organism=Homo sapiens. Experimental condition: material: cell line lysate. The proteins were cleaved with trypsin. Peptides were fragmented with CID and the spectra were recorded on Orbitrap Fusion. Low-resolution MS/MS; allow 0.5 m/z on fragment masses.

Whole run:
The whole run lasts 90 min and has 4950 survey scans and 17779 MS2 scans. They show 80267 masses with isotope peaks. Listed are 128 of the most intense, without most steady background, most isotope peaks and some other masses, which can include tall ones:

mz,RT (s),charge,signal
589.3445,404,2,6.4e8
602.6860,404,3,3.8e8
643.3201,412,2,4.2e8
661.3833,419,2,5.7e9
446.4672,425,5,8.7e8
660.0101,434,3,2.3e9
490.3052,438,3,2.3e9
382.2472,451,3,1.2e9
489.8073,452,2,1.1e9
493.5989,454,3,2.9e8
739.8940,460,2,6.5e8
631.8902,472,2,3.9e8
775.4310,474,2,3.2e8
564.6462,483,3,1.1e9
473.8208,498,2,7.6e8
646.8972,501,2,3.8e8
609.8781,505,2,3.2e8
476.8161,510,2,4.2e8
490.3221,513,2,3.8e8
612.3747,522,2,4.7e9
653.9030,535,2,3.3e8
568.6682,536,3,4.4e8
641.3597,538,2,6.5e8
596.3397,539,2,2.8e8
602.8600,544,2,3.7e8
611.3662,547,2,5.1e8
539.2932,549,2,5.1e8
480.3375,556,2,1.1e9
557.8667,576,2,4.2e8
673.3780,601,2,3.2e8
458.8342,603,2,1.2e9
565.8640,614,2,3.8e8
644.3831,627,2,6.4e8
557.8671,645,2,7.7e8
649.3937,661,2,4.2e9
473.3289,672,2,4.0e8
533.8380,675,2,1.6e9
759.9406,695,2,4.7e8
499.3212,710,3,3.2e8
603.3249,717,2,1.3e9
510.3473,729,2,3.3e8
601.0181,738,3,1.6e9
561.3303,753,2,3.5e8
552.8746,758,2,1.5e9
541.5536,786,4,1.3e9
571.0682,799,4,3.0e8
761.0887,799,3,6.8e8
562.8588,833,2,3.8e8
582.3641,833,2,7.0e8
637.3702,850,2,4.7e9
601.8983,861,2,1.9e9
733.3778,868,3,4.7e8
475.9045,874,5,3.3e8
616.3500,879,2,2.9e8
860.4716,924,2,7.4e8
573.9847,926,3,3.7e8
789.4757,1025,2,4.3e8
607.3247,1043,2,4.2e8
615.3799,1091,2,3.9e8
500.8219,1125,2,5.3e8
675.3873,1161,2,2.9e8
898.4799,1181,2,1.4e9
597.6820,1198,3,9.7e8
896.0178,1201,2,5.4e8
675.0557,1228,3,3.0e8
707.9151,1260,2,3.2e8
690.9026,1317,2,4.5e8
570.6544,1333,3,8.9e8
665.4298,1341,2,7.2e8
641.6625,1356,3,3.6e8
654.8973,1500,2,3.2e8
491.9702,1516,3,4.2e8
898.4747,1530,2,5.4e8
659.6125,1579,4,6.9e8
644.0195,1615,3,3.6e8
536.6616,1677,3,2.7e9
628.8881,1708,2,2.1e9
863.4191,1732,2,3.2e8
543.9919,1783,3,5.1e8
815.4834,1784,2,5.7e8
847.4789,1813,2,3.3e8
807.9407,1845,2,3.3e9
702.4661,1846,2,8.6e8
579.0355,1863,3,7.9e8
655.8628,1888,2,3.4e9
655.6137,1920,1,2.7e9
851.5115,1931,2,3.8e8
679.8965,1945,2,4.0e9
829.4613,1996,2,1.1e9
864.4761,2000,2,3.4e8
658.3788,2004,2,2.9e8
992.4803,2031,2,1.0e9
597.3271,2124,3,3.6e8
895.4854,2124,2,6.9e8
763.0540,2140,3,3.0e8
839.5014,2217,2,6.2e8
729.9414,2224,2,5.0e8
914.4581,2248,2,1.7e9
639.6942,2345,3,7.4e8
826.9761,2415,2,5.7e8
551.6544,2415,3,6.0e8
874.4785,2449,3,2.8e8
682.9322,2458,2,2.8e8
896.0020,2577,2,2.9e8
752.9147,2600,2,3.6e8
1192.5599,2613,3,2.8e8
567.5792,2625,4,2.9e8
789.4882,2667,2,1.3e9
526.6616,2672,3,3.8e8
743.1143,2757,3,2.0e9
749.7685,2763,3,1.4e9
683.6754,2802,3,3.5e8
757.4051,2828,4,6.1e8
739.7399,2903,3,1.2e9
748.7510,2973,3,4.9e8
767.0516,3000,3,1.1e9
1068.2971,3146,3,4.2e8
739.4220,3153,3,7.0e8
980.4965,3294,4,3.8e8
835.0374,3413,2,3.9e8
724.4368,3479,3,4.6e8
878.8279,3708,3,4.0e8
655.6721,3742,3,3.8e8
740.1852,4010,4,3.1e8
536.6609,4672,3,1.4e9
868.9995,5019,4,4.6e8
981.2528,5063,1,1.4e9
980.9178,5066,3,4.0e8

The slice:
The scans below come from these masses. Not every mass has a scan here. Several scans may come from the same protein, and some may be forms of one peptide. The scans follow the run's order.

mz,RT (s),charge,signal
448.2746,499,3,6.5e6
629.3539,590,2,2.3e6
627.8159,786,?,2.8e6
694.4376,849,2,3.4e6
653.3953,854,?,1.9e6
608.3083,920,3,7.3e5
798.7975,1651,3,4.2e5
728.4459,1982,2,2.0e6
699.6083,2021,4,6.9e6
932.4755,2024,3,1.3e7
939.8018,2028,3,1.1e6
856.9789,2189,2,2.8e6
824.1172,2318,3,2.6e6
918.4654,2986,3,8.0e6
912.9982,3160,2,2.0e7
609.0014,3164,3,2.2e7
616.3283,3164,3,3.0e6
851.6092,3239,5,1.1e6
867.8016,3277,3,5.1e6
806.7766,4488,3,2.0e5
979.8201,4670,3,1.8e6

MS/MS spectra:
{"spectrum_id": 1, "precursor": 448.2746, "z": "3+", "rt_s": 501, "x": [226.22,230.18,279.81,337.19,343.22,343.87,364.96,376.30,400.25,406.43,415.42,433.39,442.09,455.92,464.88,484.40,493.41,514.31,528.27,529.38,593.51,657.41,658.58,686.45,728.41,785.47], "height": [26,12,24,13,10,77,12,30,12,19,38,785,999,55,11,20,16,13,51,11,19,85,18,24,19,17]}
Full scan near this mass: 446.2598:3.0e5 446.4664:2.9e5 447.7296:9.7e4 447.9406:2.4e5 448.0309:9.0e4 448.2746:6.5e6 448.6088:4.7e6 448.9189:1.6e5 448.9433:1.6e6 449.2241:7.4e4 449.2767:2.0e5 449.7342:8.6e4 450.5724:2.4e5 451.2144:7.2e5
Identified fragments: 376.30 [y1] | 433.39 [y2] | 686.45 [y5] | 343.87 [y5^2] | 528.27 [b3] | 657.41 [b4] | 728.41 [b5] | 455.92 [b7^2] | 415.42 [y2-H2O] | 442.09 [prec-H2O^3] | 529.38 [b3+i] | 658.58 [b4+i]
Peptide call: (tmt)-LGQEAT(-h2o)VGK(tmt)
Chance of being right: 90%

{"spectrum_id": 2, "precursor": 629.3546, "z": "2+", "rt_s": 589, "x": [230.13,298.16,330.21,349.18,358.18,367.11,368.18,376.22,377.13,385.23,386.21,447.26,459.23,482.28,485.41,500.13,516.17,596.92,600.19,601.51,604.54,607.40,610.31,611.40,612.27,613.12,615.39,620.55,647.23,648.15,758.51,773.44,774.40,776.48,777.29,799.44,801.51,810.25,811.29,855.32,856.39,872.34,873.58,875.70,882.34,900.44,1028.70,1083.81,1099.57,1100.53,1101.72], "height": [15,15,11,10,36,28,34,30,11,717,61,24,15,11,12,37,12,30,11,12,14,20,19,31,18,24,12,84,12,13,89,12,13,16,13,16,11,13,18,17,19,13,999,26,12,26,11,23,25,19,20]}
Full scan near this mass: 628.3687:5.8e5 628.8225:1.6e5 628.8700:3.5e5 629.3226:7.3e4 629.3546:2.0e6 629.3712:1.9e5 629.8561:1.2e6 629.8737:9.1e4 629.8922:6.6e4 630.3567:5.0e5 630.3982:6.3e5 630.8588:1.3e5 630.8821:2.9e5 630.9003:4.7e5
Identified fragments: 385.23 [y3] | 500.13 [y4] | 900.44 [y8] | 358.18 [b1] | 758.51 [b5] | 873.58 [b6] | 1083.81 [b8] | 367.11 [y3-H2O] | 368.18 [y3-NH3] | 620.55 [prec-H2O^2] | 386.21 [y3+i]
Peptide call: (tmt)-QTGLEDPLR
Chance of being right: 99%

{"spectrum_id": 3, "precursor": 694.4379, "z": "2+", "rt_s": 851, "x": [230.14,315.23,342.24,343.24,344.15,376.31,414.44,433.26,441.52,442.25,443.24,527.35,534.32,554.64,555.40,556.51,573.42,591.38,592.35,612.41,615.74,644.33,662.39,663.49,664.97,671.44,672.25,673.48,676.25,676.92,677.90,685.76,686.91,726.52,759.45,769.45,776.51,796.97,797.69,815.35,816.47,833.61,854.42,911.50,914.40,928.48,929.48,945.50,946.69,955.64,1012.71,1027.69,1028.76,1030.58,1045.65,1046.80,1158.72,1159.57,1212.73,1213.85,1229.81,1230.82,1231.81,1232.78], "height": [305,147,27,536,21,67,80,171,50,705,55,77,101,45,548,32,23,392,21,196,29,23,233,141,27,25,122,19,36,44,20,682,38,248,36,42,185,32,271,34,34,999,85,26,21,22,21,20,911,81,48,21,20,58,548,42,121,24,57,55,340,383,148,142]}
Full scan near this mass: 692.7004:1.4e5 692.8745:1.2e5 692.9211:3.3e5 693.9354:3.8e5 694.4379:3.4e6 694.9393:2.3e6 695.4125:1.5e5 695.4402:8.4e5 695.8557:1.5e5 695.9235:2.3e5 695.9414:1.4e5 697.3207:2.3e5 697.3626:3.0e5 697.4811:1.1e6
Identified fragments: 376.31 [y1] | 433.26 [y2] | 534.32 [y3] | 591.38 [y4] | 662.39 [y5] | 776.51 [y6] | 833.61 [y7] | 946.69 [y8] | 1045.65 [y9] | 343.24 [b1] | 442.25 [b2] | 555.40 [b3] | 612.41 [b4] | 726.52 [b5] | 797.69 [b6] | 854.42 [b7] | 955.64 [b8] | 1012.71 [b9] | 573.42 [y4-H2O] | 644.33 [y5-H2O] | 759.45 [y6-NH3] | 928.48 [y8-H2O] | 1027.69 [y9-H2O] | 315.23 [a1] | 414.44 [a2] | 527.35 [a3] | 685.76 [prec-H2O^2] | 443.24 [b2+i] | 556.51 [b3+i] | 592.35 [y4+i] | 1046.80 [y9+i]
Peptide call: (tmt)-LVIGNAGTGK(tmt)
Chance of being right: 99%

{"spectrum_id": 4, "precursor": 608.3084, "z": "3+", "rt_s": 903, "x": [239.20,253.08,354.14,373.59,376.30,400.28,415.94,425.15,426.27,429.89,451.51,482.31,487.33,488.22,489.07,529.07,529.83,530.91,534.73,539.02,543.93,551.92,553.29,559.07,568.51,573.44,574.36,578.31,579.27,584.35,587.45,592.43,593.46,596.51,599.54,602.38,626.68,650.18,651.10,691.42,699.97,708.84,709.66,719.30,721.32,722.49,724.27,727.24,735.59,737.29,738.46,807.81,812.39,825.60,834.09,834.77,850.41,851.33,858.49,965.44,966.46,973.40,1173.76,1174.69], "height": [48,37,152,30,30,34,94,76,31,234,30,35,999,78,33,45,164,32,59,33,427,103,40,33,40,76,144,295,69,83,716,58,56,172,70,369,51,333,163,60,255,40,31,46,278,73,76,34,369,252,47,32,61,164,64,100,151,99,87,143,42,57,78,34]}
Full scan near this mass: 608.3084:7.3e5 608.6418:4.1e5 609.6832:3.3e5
Identified fragments: 354.14 [y3] | 425.15 [y4] | 553.29 [y5] | 650.18 [y6] | 737.29 [y7] | 850.41 [y8] | 965.44 [y9] | 551.92 [y10^2] | 574.36 [b3] | 721.32 [b4] | 858.49 [b5] | 429.89 [b5^2] | 973.40 [b6] | 487.33 [b6^2] | 543.93 [b7^2] | 587.45 [b8^2] | 699.97 [b10^2] | 735.59 [b11^2] | 834.77 [b13^2] | 719.30 [y7-H2O] | 578.31 [b8-H2O^2] | 825.60 [b13-H2O^2] | 602.38 [prec-H2O^3] | 651.10 [y6+i] | 722.49 [b4+i] | 738.46 [y7+i] | 851.33 [y8+i] | 966.46 [y9+i]
Peptide call: (tmt)-C(cam)LAFHDISPQAPTH
Chance of being right: 99%

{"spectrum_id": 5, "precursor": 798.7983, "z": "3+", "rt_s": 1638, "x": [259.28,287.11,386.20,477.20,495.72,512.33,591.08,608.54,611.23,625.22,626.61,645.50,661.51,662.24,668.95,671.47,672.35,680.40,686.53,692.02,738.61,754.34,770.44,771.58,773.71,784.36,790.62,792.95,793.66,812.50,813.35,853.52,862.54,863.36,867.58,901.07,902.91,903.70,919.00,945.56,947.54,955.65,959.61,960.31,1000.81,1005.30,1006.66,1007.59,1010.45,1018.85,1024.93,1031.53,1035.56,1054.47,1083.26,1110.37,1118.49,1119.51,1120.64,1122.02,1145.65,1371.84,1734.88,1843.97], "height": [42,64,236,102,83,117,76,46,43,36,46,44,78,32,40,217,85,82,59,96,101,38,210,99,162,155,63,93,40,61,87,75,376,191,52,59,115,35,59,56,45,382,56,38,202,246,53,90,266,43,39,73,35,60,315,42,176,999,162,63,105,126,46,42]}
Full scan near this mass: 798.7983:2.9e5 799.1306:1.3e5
Identified fragments: 477.20 [y2] | 661.51 [y4] | 1145.65 [y8] | 1371.84 [y10] | 686.53 [y10^2] | 813.35 [y12^2] | 862.54 [y13^2] | 955.65 [y15^2] | 1005.30 [y16^2] | 1054.47 [y17^2] | 287.11 [b1] | 386.20 [b2] | 671.47 [b5] | 770.44 [b6] | 512.33 [b8^2] | 625.22 [b10^2] | 902.91 [b15^2] | 959.61 [b16^2] | 1010.45 [b17^2] | 853.52 [y13-H2O^2] | 1006.66 [b8-NH3] | 680.40 [b11-H2O^2] | 259.28 [a1] | 792.95 [prec-H2O^3] | 672.35 [b5+i] | 771.58 [b6+i]
Peptide call: (tmt)-GVVGEVPRPEQVQEALTK(tmt)
Chance of being right: 99%

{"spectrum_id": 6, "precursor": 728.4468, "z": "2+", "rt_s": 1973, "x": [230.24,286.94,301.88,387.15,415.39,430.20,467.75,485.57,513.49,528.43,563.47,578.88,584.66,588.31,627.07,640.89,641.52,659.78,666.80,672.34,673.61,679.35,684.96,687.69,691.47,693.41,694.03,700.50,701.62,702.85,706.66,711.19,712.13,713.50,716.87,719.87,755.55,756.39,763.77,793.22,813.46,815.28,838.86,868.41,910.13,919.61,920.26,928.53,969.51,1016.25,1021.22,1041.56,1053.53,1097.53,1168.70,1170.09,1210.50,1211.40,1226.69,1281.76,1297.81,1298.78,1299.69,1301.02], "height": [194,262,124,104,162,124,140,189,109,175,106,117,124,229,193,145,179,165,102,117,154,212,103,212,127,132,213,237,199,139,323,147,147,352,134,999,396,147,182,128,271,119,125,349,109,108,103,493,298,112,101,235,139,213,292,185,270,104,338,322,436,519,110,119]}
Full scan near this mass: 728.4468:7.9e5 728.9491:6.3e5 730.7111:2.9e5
Identified fragments: 588.31 [y5] | 928.53 [y8] | 1041.56 [y9] | 528.43 [b3] | 641.52 [b4] | 755.55 [b5] | 868.41 [b6] | 969.51 [b7] | 1097.53 [b8] | 1168.70 [b9] | 1281.76 [b10] | 387.15 [a2] | 719.87 [prec-H2O^2] | 756.39 [b5+i]
Peptide call: (tmt)-GQILNLTQALR
Chance of being right: 99%

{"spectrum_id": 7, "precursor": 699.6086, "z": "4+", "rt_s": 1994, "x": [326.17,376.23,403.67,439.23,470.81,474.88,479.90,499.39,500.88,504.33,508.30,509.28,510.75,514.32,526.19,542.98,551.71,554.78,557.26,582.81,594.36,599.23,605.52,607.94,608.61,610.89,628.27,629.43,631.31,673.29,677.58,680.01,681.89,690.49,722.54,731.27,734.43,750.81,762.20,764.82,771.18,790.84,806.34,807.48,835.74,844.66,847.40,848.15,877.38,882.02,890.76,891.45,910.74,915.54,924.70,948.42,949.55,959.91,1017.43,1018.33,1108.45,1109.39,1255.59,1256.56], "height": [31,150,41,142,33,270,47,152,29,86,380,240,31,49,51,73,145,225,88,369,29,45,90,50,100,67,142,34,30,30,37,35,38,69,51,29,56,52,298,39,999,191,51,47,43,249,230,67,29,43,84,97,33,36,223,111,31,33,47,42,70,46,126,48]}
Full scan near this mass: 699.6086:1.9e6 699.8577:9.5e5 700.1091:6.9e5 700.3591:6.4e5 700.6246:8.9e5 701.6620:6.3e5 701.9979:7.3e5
Identified fragments: 376.23 [y1] | 504.33 [y2] | 605.52 [y3] | 479.90 [y6^2] | 508.30 [y7^2] | 551.71 [y8^2] | 608.61 [y9^2] | 722.54 [y11^2] | 771.18 [y12^2] | 844.66 [y13^2] | 924.70 [y14^2] | 806.34 [b5] | 877.38 [b6] | 439.23 [b6^2] | 948.42 [b7] | 474.88 [b7^2] | 1108.45 [b8] | 554.78 [b8^2] | 1255.59 [b9] | 628.27 [b9^2] | 734.43 [b11^2] | 790.84 [b12^2] | 847.40 [b13^2] | 890.76 [b14^2] | 949.55 [b7+i] | 1109.39 [b8+i] | 1256.56 [b9+i]
Peptide call: (tmt)-MTSQEAAC(cam)FPDIISGPQQTQK(tmt)
Chance of being right: 99%

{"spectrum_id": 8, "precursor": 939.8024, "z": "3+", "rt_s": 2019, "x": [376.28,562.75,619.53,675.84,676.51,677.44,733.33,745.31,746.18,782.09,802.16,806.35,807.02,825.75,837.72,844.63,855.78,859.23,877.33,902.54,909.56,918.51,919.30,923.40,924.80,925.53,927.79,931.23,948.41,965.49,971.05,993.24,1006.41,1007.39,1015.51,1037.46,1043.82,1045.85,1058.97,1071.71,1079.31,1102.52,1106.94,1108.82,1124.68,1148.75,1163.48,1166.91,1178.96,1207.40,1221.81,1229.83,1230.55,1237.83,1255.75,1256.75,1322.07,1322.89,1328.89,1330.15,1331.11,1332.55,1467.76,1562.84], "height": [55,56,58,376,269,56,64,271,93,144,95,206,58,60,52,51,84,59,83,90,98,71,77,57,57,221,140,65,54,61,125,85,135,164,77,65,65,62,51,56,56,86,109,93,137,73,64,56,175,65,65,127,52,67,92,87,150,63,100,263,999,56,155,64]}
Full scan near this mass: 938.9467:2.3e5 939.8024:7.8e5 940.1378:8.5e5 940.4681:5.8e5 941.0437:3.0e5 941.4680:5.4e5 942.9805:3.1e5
Identified fragments: -
Peptide call: unidentified

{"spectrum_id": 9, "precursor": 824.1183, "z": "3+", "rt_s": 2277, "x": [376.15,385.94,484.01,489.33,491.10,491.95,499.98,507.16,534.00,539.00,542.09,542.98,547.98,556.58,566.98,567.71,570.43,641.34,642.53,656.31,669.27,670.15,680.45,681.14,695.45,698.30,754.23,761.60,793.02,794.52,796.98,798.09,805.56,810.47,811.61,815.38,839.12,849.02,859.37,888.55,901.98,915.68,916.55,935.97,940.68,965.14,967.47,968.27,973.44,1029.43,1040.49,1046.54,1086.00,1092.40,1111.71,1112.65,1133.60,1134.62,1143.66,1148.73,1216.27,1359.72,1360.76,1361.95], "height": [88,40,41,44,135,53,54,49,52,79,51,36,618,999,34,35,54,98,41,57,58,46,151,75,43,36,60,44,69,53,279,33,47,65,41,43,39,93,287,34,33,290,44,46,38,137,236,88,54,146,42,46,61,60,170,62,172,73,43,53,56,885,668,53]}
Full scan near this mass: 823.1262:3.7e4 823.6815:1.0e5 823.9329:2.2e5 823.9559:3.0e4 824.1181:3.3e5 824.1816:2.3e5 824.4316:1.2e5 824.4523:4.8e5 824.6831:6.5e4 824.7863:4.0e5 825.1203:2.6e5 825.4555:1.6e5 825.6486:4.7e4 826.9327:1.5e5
Identified fragments: 695.45 [y5] | 794.52 [y6] | 1133.60 [y9] | 1359.72 [y11] | 680.45 [y11^2] | 859.37 [y12^2] | 915.68 [y13^2] | 965.14 [y14^2] | 1029.43 [y15^2] | 641.34 [b6] | 1111.71 [b8] | 556.58 [b8^2] | 839.12 [b13^2] | 888.55 [b14^2] | 1148.73 [b18^2] | 642.53 [b6+i] | 1112.65 [b8+i] | 1134.62 [y9+i] | 1360.76 [y11+i]
Peptide call: NADLQVLK(tmt)PEPELVYEDLR
Chance of being right: 99%

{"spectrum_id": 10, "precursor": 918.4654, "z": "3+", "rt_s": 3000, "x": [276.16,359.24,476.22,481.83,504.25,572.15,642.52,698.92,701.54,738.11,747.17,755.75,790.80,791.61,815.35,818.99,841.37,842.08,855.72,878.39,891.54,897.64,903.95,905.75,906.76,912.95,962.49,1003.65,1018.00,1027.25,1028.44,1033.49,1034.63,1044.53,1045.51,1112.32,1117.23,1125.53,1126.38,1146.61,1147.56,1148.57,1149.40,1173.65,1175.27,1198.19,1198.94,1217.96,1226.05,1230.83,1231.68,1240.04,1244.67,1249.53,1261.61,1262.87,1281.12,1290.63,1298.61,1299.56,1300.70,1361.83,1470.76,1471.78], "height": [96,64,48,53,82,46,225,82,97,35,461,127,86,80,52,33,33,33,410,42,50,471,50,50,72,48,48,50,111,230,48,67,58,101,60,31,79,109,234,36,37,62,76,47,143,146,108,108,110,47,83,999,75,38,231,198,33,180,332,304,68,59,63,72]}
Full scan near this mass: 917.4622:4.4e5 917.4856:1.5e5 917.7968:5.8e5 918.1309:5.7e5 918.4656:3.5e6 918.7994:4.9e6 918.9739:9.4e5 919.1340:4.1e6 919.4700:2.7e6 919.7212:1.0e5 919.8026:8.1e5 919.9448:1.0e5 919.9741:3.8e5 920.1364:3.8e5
Identified fragments: -
Peptide call: no confident match

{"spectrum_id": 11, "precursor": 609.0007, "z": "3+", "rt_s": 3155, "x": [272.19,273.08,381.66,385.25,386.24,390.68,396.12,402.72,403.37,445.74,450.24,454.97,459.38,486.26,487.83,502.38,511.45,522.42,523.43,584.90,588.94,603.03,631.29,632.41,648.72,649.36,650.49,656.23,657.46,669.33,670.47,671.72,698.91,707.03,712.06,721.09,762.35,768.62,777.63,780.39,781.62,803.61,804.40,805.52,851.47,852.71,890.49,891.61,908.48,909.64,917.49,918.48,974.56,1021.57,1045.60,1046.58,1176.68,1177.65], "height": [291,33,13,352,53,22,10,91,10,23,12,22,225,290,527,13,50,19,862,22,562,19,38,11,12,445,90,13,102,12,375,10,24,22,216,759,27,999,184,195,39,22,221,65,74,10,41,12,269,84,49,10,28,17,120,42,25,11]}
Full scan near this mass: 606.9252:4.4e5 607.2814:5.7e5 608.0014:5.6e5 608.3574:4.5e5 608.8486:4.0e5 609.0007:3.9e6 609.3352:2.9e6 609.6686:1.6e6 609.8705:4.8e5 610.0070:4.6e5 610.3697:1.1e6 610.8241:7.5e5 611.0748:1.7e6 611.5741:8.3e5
Identified fragments: 272.19 [y2] | 385.25 [y3] | 486.26 [y4] | 649.36 [y5] | 780.39 [y6] | 390.68 [y6^2] | 851.47 [y7] | 908.48 [y8] | 454.97 [y8^2] | 1021.57 [y9] | 584.90 [y10^2] | 657.46 [b4] | 804.40 [b5] | 402.72 [b5^2] | 917.49 [b6] | 459.38 [b6^2] | 974.56 [b7] | 487.83 [b7^2] | 1045.60 [b8] | 523.43 [b8^2] | 1176.68 [b9] | 588.94 [b9^2] | 670.47 [b10^2] | 721.09 [b11^2] | 777.63 [b12^2] | 631.29 [y5-H2O] | 762.35 [y6-H2O] | 890.49 [y8-H2O] | 445.74 [y8-H2O^2] | 712.06 [b11-H2O^2] | 768.62 [b12-H2O^2] | 632.41 [y5-H2O+i] | 650.49 [y5+i] | 805.52 [b5+i] | 891.61 [y8-H2O+i] | 909.64 [y8+i] | 918.48 [b6+i] | 1046.58 [b8+i] | 1177.65 [b9+i]
Peptide call: (tmt)-IADQFLGAMYTLPR
Chance of being right: 99%

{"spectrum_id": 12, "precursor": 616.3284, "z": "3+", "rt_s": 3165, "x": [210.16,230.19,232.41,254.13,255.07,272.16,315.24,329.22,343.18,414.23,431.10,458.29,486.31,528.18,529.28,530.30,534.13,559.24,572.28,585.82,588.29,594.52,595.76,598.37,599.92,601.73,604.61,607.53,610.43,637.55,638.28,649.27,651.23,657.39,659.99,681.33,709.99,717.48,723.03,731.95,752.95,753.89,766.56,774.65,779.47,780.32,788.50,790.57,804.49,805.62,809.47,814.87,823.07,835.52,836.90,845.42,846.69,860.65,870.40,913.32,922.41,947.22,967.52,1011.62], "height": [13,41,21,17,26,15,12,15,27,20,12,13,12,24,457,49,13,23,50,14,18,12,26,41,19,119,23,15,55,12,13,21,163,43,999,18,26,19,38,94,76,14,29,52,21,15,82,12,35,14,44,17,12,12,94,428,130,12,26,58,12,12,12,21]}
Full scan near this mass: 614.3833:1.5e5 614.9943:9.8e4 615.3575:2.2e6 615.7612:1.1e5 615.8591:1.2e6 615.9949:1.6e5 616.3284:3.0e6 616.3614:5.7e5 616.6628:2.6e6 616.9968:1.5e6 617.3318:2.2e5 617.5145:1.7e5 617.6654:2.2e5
Identified fragments: -
Peptide call: no reliable match

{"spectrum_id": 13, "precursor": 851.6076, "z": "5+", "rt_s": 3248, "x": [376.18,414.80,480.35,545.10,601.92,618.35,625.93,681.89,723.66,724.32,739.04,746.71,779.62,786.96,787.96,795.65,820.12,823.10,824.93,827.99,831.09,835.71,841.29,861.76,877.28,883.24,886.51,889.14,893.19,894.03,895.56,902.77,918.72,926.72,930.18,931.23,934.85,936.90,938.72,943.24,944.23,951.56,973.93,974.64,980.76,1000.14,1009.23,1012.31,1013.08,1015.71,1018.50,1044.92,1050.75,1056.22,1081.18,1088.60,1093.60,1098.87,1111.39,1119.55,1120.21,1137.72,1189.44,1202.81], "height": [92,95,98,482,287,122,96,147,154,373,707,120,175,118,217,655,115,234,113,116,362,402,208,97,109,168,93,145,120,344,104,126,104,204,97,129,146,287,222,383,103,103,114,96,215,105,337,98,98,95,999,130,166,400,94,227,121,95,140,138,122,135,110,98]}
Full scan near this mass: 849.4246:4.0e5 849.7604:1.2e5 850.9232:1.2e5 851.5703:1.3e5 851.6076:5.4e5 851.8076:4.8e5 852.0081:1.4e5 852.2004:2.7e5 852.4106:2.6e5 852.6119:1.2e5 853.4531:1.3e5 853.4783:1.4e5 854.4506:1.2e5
Identified fragments: 376.18 [y1] | 943.24 [y6] | 739.04 [y10^2] | 795.65 [y11^2] | 831.09 [y12^2] | 1119.55 [y17^2] | 894.03 [y21^3] | 1018.50 [y24^3] | 1056.22 [y25^3] | 618.35 [b3] | 1088.60 [b7] | 944.23 [y6+i]
Peptide call: (tmt)-MQELNNEINMQQTVIYQASQALNC(cam)C(cam)VDEEHGK(tmt) via the M+1 peak
Chance of being right: 50%
Not ruled out: (tmt)-MQELNNEIN(deam)MQQTVIYQASQALNC(cam)C(cam)VDEEHGK(tmt) [15%]; (tmt)-MQELNNEINMQQTVIYQASQALN(deam)C(cam)C(cam)VDEEHGK(tmt) [10%]; (tmt)-MQELNNEINMQQ(deam)TVIYQASQALNC(cam)C(cam)VDEEHGK(tmt) [5%]

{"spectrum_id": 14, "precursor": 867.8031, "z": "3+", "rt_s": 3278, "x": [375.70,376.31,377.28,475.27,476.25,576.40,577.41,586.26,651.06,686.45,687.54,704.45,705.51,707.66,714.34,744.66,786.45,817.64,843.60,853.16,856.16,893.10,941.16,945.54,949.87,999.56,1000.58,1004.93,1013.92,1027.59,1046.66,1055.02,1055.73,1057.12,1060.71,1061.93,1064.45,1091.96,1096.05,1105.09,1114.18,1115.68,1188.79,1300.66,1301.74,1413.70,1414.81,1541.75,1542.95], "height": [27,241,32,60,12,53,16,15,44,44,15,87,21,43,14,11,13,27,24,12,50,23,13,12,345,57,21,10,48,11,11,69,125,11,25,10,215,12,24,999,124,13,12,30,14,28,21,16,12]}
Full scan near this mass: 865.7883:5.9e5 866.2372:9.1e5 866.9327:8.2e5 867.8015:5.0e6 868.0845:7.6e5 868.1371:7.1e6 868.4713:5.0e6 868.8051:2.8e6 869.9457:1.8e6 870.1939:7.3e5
Identified fragments: 376.31 [y1] | 475.27 [y2] | 576.40 [y3] | 704.45 [y4] | 817.64 [y5] | 1060.71 [y7] | 843.60 [b6] | 999.56 [b8] | 1300.66 [b10] | 651.06 [b10^2] | 1413.70 [b11] | 707.66 [b11^2] | 893.10 [b14^2] | 949.87 [b15^2] | 1064.45 [b17^2] | 1055.02 [b17-H2O^2] | 377.28 [y1+i] | 476.25 [y2+i] | 577.41 [y3+i] | 705.51 [y4+i] | 1000.58 [b8+i] | 1414.81 [b11+i]
Peptide call: (tmt)-GEGLQEGVDWLQDQIQTVK(tmt)
Chance of being right: 99%

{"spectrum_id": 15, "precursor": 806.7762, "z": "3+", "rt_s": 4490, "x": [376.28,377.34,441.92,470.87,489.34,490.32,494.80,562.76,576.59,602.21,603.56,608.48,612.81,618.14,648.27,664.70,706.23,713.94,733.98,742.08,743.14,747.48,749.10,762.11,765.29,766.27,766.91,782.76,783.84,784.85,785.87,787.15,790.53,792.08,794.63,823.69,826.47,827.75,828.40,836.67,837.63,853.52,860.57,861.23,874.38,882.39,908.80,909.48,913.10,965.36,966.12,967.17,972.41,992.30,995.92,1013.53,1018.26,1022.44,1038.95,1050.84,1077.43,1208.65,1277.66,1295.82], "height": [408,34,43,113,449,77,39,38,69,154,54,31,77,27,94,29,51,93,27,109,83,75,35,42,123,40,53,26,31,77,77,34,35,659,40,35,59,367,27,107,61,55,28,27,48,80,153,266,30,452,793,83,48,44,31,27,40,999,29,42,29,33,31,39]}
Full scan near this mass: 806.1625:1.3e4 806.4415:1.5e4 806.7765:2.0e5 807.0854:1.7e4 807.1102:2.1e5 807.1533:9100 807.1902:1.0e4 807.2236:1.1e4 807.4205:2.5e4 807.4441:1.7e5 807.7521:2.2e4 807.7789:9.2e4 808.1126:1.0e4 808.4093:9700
Identified fragments: 376.28 [y1] | 489.34 [y2] | 602.21 [y3] | 765.29 [y4] | 836.67 [y5] | 790.53 [b6] | 1077.43 [b9] | 612.81 [b10^2] | 648.27 [b11^2] | 713.94 [b12^2] | 742.08 [b13^2] | 792.08 [b14^2] | 827.75 [b15^2] | 908.80 [b16^2] | 965.36 [b17^2] | 1022.44 [b18^2] | 377.34 [y1+i] | 490.32 [y2+i] | 766.27 [y4+i] | 837.63 [y5+i]
Peptide call: (tmt)-IGAAFTDDGFAMGVAYILK(tmt)
Chance of being right: 99%

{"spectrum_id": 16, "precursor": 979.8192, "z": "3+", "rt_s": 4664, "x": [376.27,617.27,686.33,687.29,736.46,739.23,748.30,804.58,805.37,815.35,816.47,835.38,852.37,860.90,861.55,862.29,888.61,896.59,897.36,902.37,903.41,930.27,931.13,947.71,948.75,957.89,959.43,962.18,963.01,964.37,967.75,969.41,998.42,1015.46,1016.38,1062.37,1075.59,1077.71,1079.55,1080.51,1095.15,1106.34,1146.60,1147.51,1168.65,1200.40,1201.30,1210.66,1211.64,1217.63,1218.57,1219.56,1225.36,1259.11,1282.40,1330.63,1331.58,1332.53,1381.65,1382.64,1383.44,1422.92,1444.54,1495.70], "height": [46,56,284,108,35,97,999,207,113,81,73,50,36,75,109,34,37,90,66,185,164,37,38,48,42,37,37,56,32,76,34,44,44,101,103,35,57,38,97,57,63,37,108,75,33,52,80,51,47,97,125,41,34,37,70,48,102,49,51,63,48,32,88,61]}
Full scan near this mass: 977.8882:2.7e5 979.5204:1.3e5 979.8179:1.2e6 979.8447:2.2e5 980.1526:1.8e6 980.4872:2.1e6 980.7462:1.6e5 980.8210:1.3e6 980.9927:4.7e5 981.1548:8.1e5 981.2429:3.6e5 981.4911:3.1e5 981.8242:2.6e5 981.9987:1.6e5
Identified fragments: 686.33 [y5] | 815.35 [y6] | 902.37 [y7] | 1015.46 [y8] | 1146.60 [y9] | 1217.63 [y10] | 1330.63 [y11] | 736.46 [b5] | 835.38 [b6] | 964.37 [b7] | 1079.55 [b8] | 1210.66 [b9] | 1381.65 [b11] | 748.30 [b12^2] | 804.58 [b13^2] | 860.90 [b14^2] | 896.59 [b15^2] | 962.18 [b16^2] | 998.42 [y8-NH3] | 687.29 [y5+i] | 1080.51 [b8+i] | 1147.51 [y9+i] | 1211.64 [b9+i]
Peptide call: (tmt)-YGASQVEDMGNIILAMISEPYNHR
Chance of being right: 99%

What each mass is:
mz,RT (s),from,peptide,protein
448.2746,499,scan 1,(tmt)-LGQEAT(-h2o)VGK(tmt),ACLY
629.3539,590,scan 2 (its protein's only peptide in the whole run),(tmt)-QTGLEDPLR,ERCC8 (rests on one peptide)
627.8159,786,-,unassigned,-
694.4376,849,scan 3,(tmt)-LVIGNAGTGK(tmt),RAB4A
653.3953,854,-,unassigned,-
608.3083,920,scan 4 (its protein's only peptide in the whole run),(tmt)-C(cam)LAFHDISPQAPTH,HINT1 (rests on one peptide)
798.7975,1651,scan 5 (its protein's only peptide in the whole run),(tmt)-GVVGEVPRPEQVQEALTK(tmt),ESPL1 (rests on one peptide)
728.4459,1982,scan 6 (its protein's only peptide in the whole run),(tmt)-GQILNLTQALR,PI4K2B (rests on one peptide)
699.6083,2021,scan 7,(tmt)-MTSQEAAC(cam)FPDIISGPQQTQK(tmt),KDM1A
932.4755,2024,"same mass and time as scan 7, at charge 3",(tmt)-MTSQEAAC(cam)FPDIISGPQQTQK(tmt),KDM1A
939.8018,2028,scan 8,unassigned,-
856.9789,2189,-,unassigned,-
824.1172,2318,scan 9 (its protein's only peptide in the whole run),NADLQVLK(tmt)PEPELVYEDLR,PIGR (rests on one peptide)
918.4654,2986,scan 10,unassigned,-
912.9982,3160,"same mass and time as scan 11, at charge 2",(tmt)-IADQFLGAMYTLPR,KDM1A
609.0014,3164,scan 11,(tmt)-IADQFLGAMYTLPR,KDM1A
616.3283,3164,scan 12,unassigned,-
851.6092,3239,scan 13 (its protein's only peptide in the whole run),(tmt)-MQELNNEINMQQTVIYQASQALNC(cam)C(cam)VDEEHGK(tmt) via the M+1 peak (uncertain),"ANLN, if the peptide is right (rests on one peptide)"
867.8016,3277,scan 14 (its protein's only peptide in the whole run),(tmt)-GEGLQEGVDWLQDQIQTVK(tmt),ARL6 (rests on one peptide)
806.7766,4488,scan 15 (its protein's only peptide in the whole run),(tmt)-IGAAFTDDGFAMGVAYILK(tmt),WASHC4 (rests on one peptide)
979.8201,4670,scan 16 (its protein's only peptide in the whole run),(tmt)-YGASQVEDMGNIILAMISEPYNHR,ESRP1 (rests on one peptide)

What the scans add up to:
- Scans 7 and 11: 2 peptides of Lysine-specific histone demethylase 1A (KDM1A, O60341). These scans cover residues 188-208 and 825-838 of its 852 residues.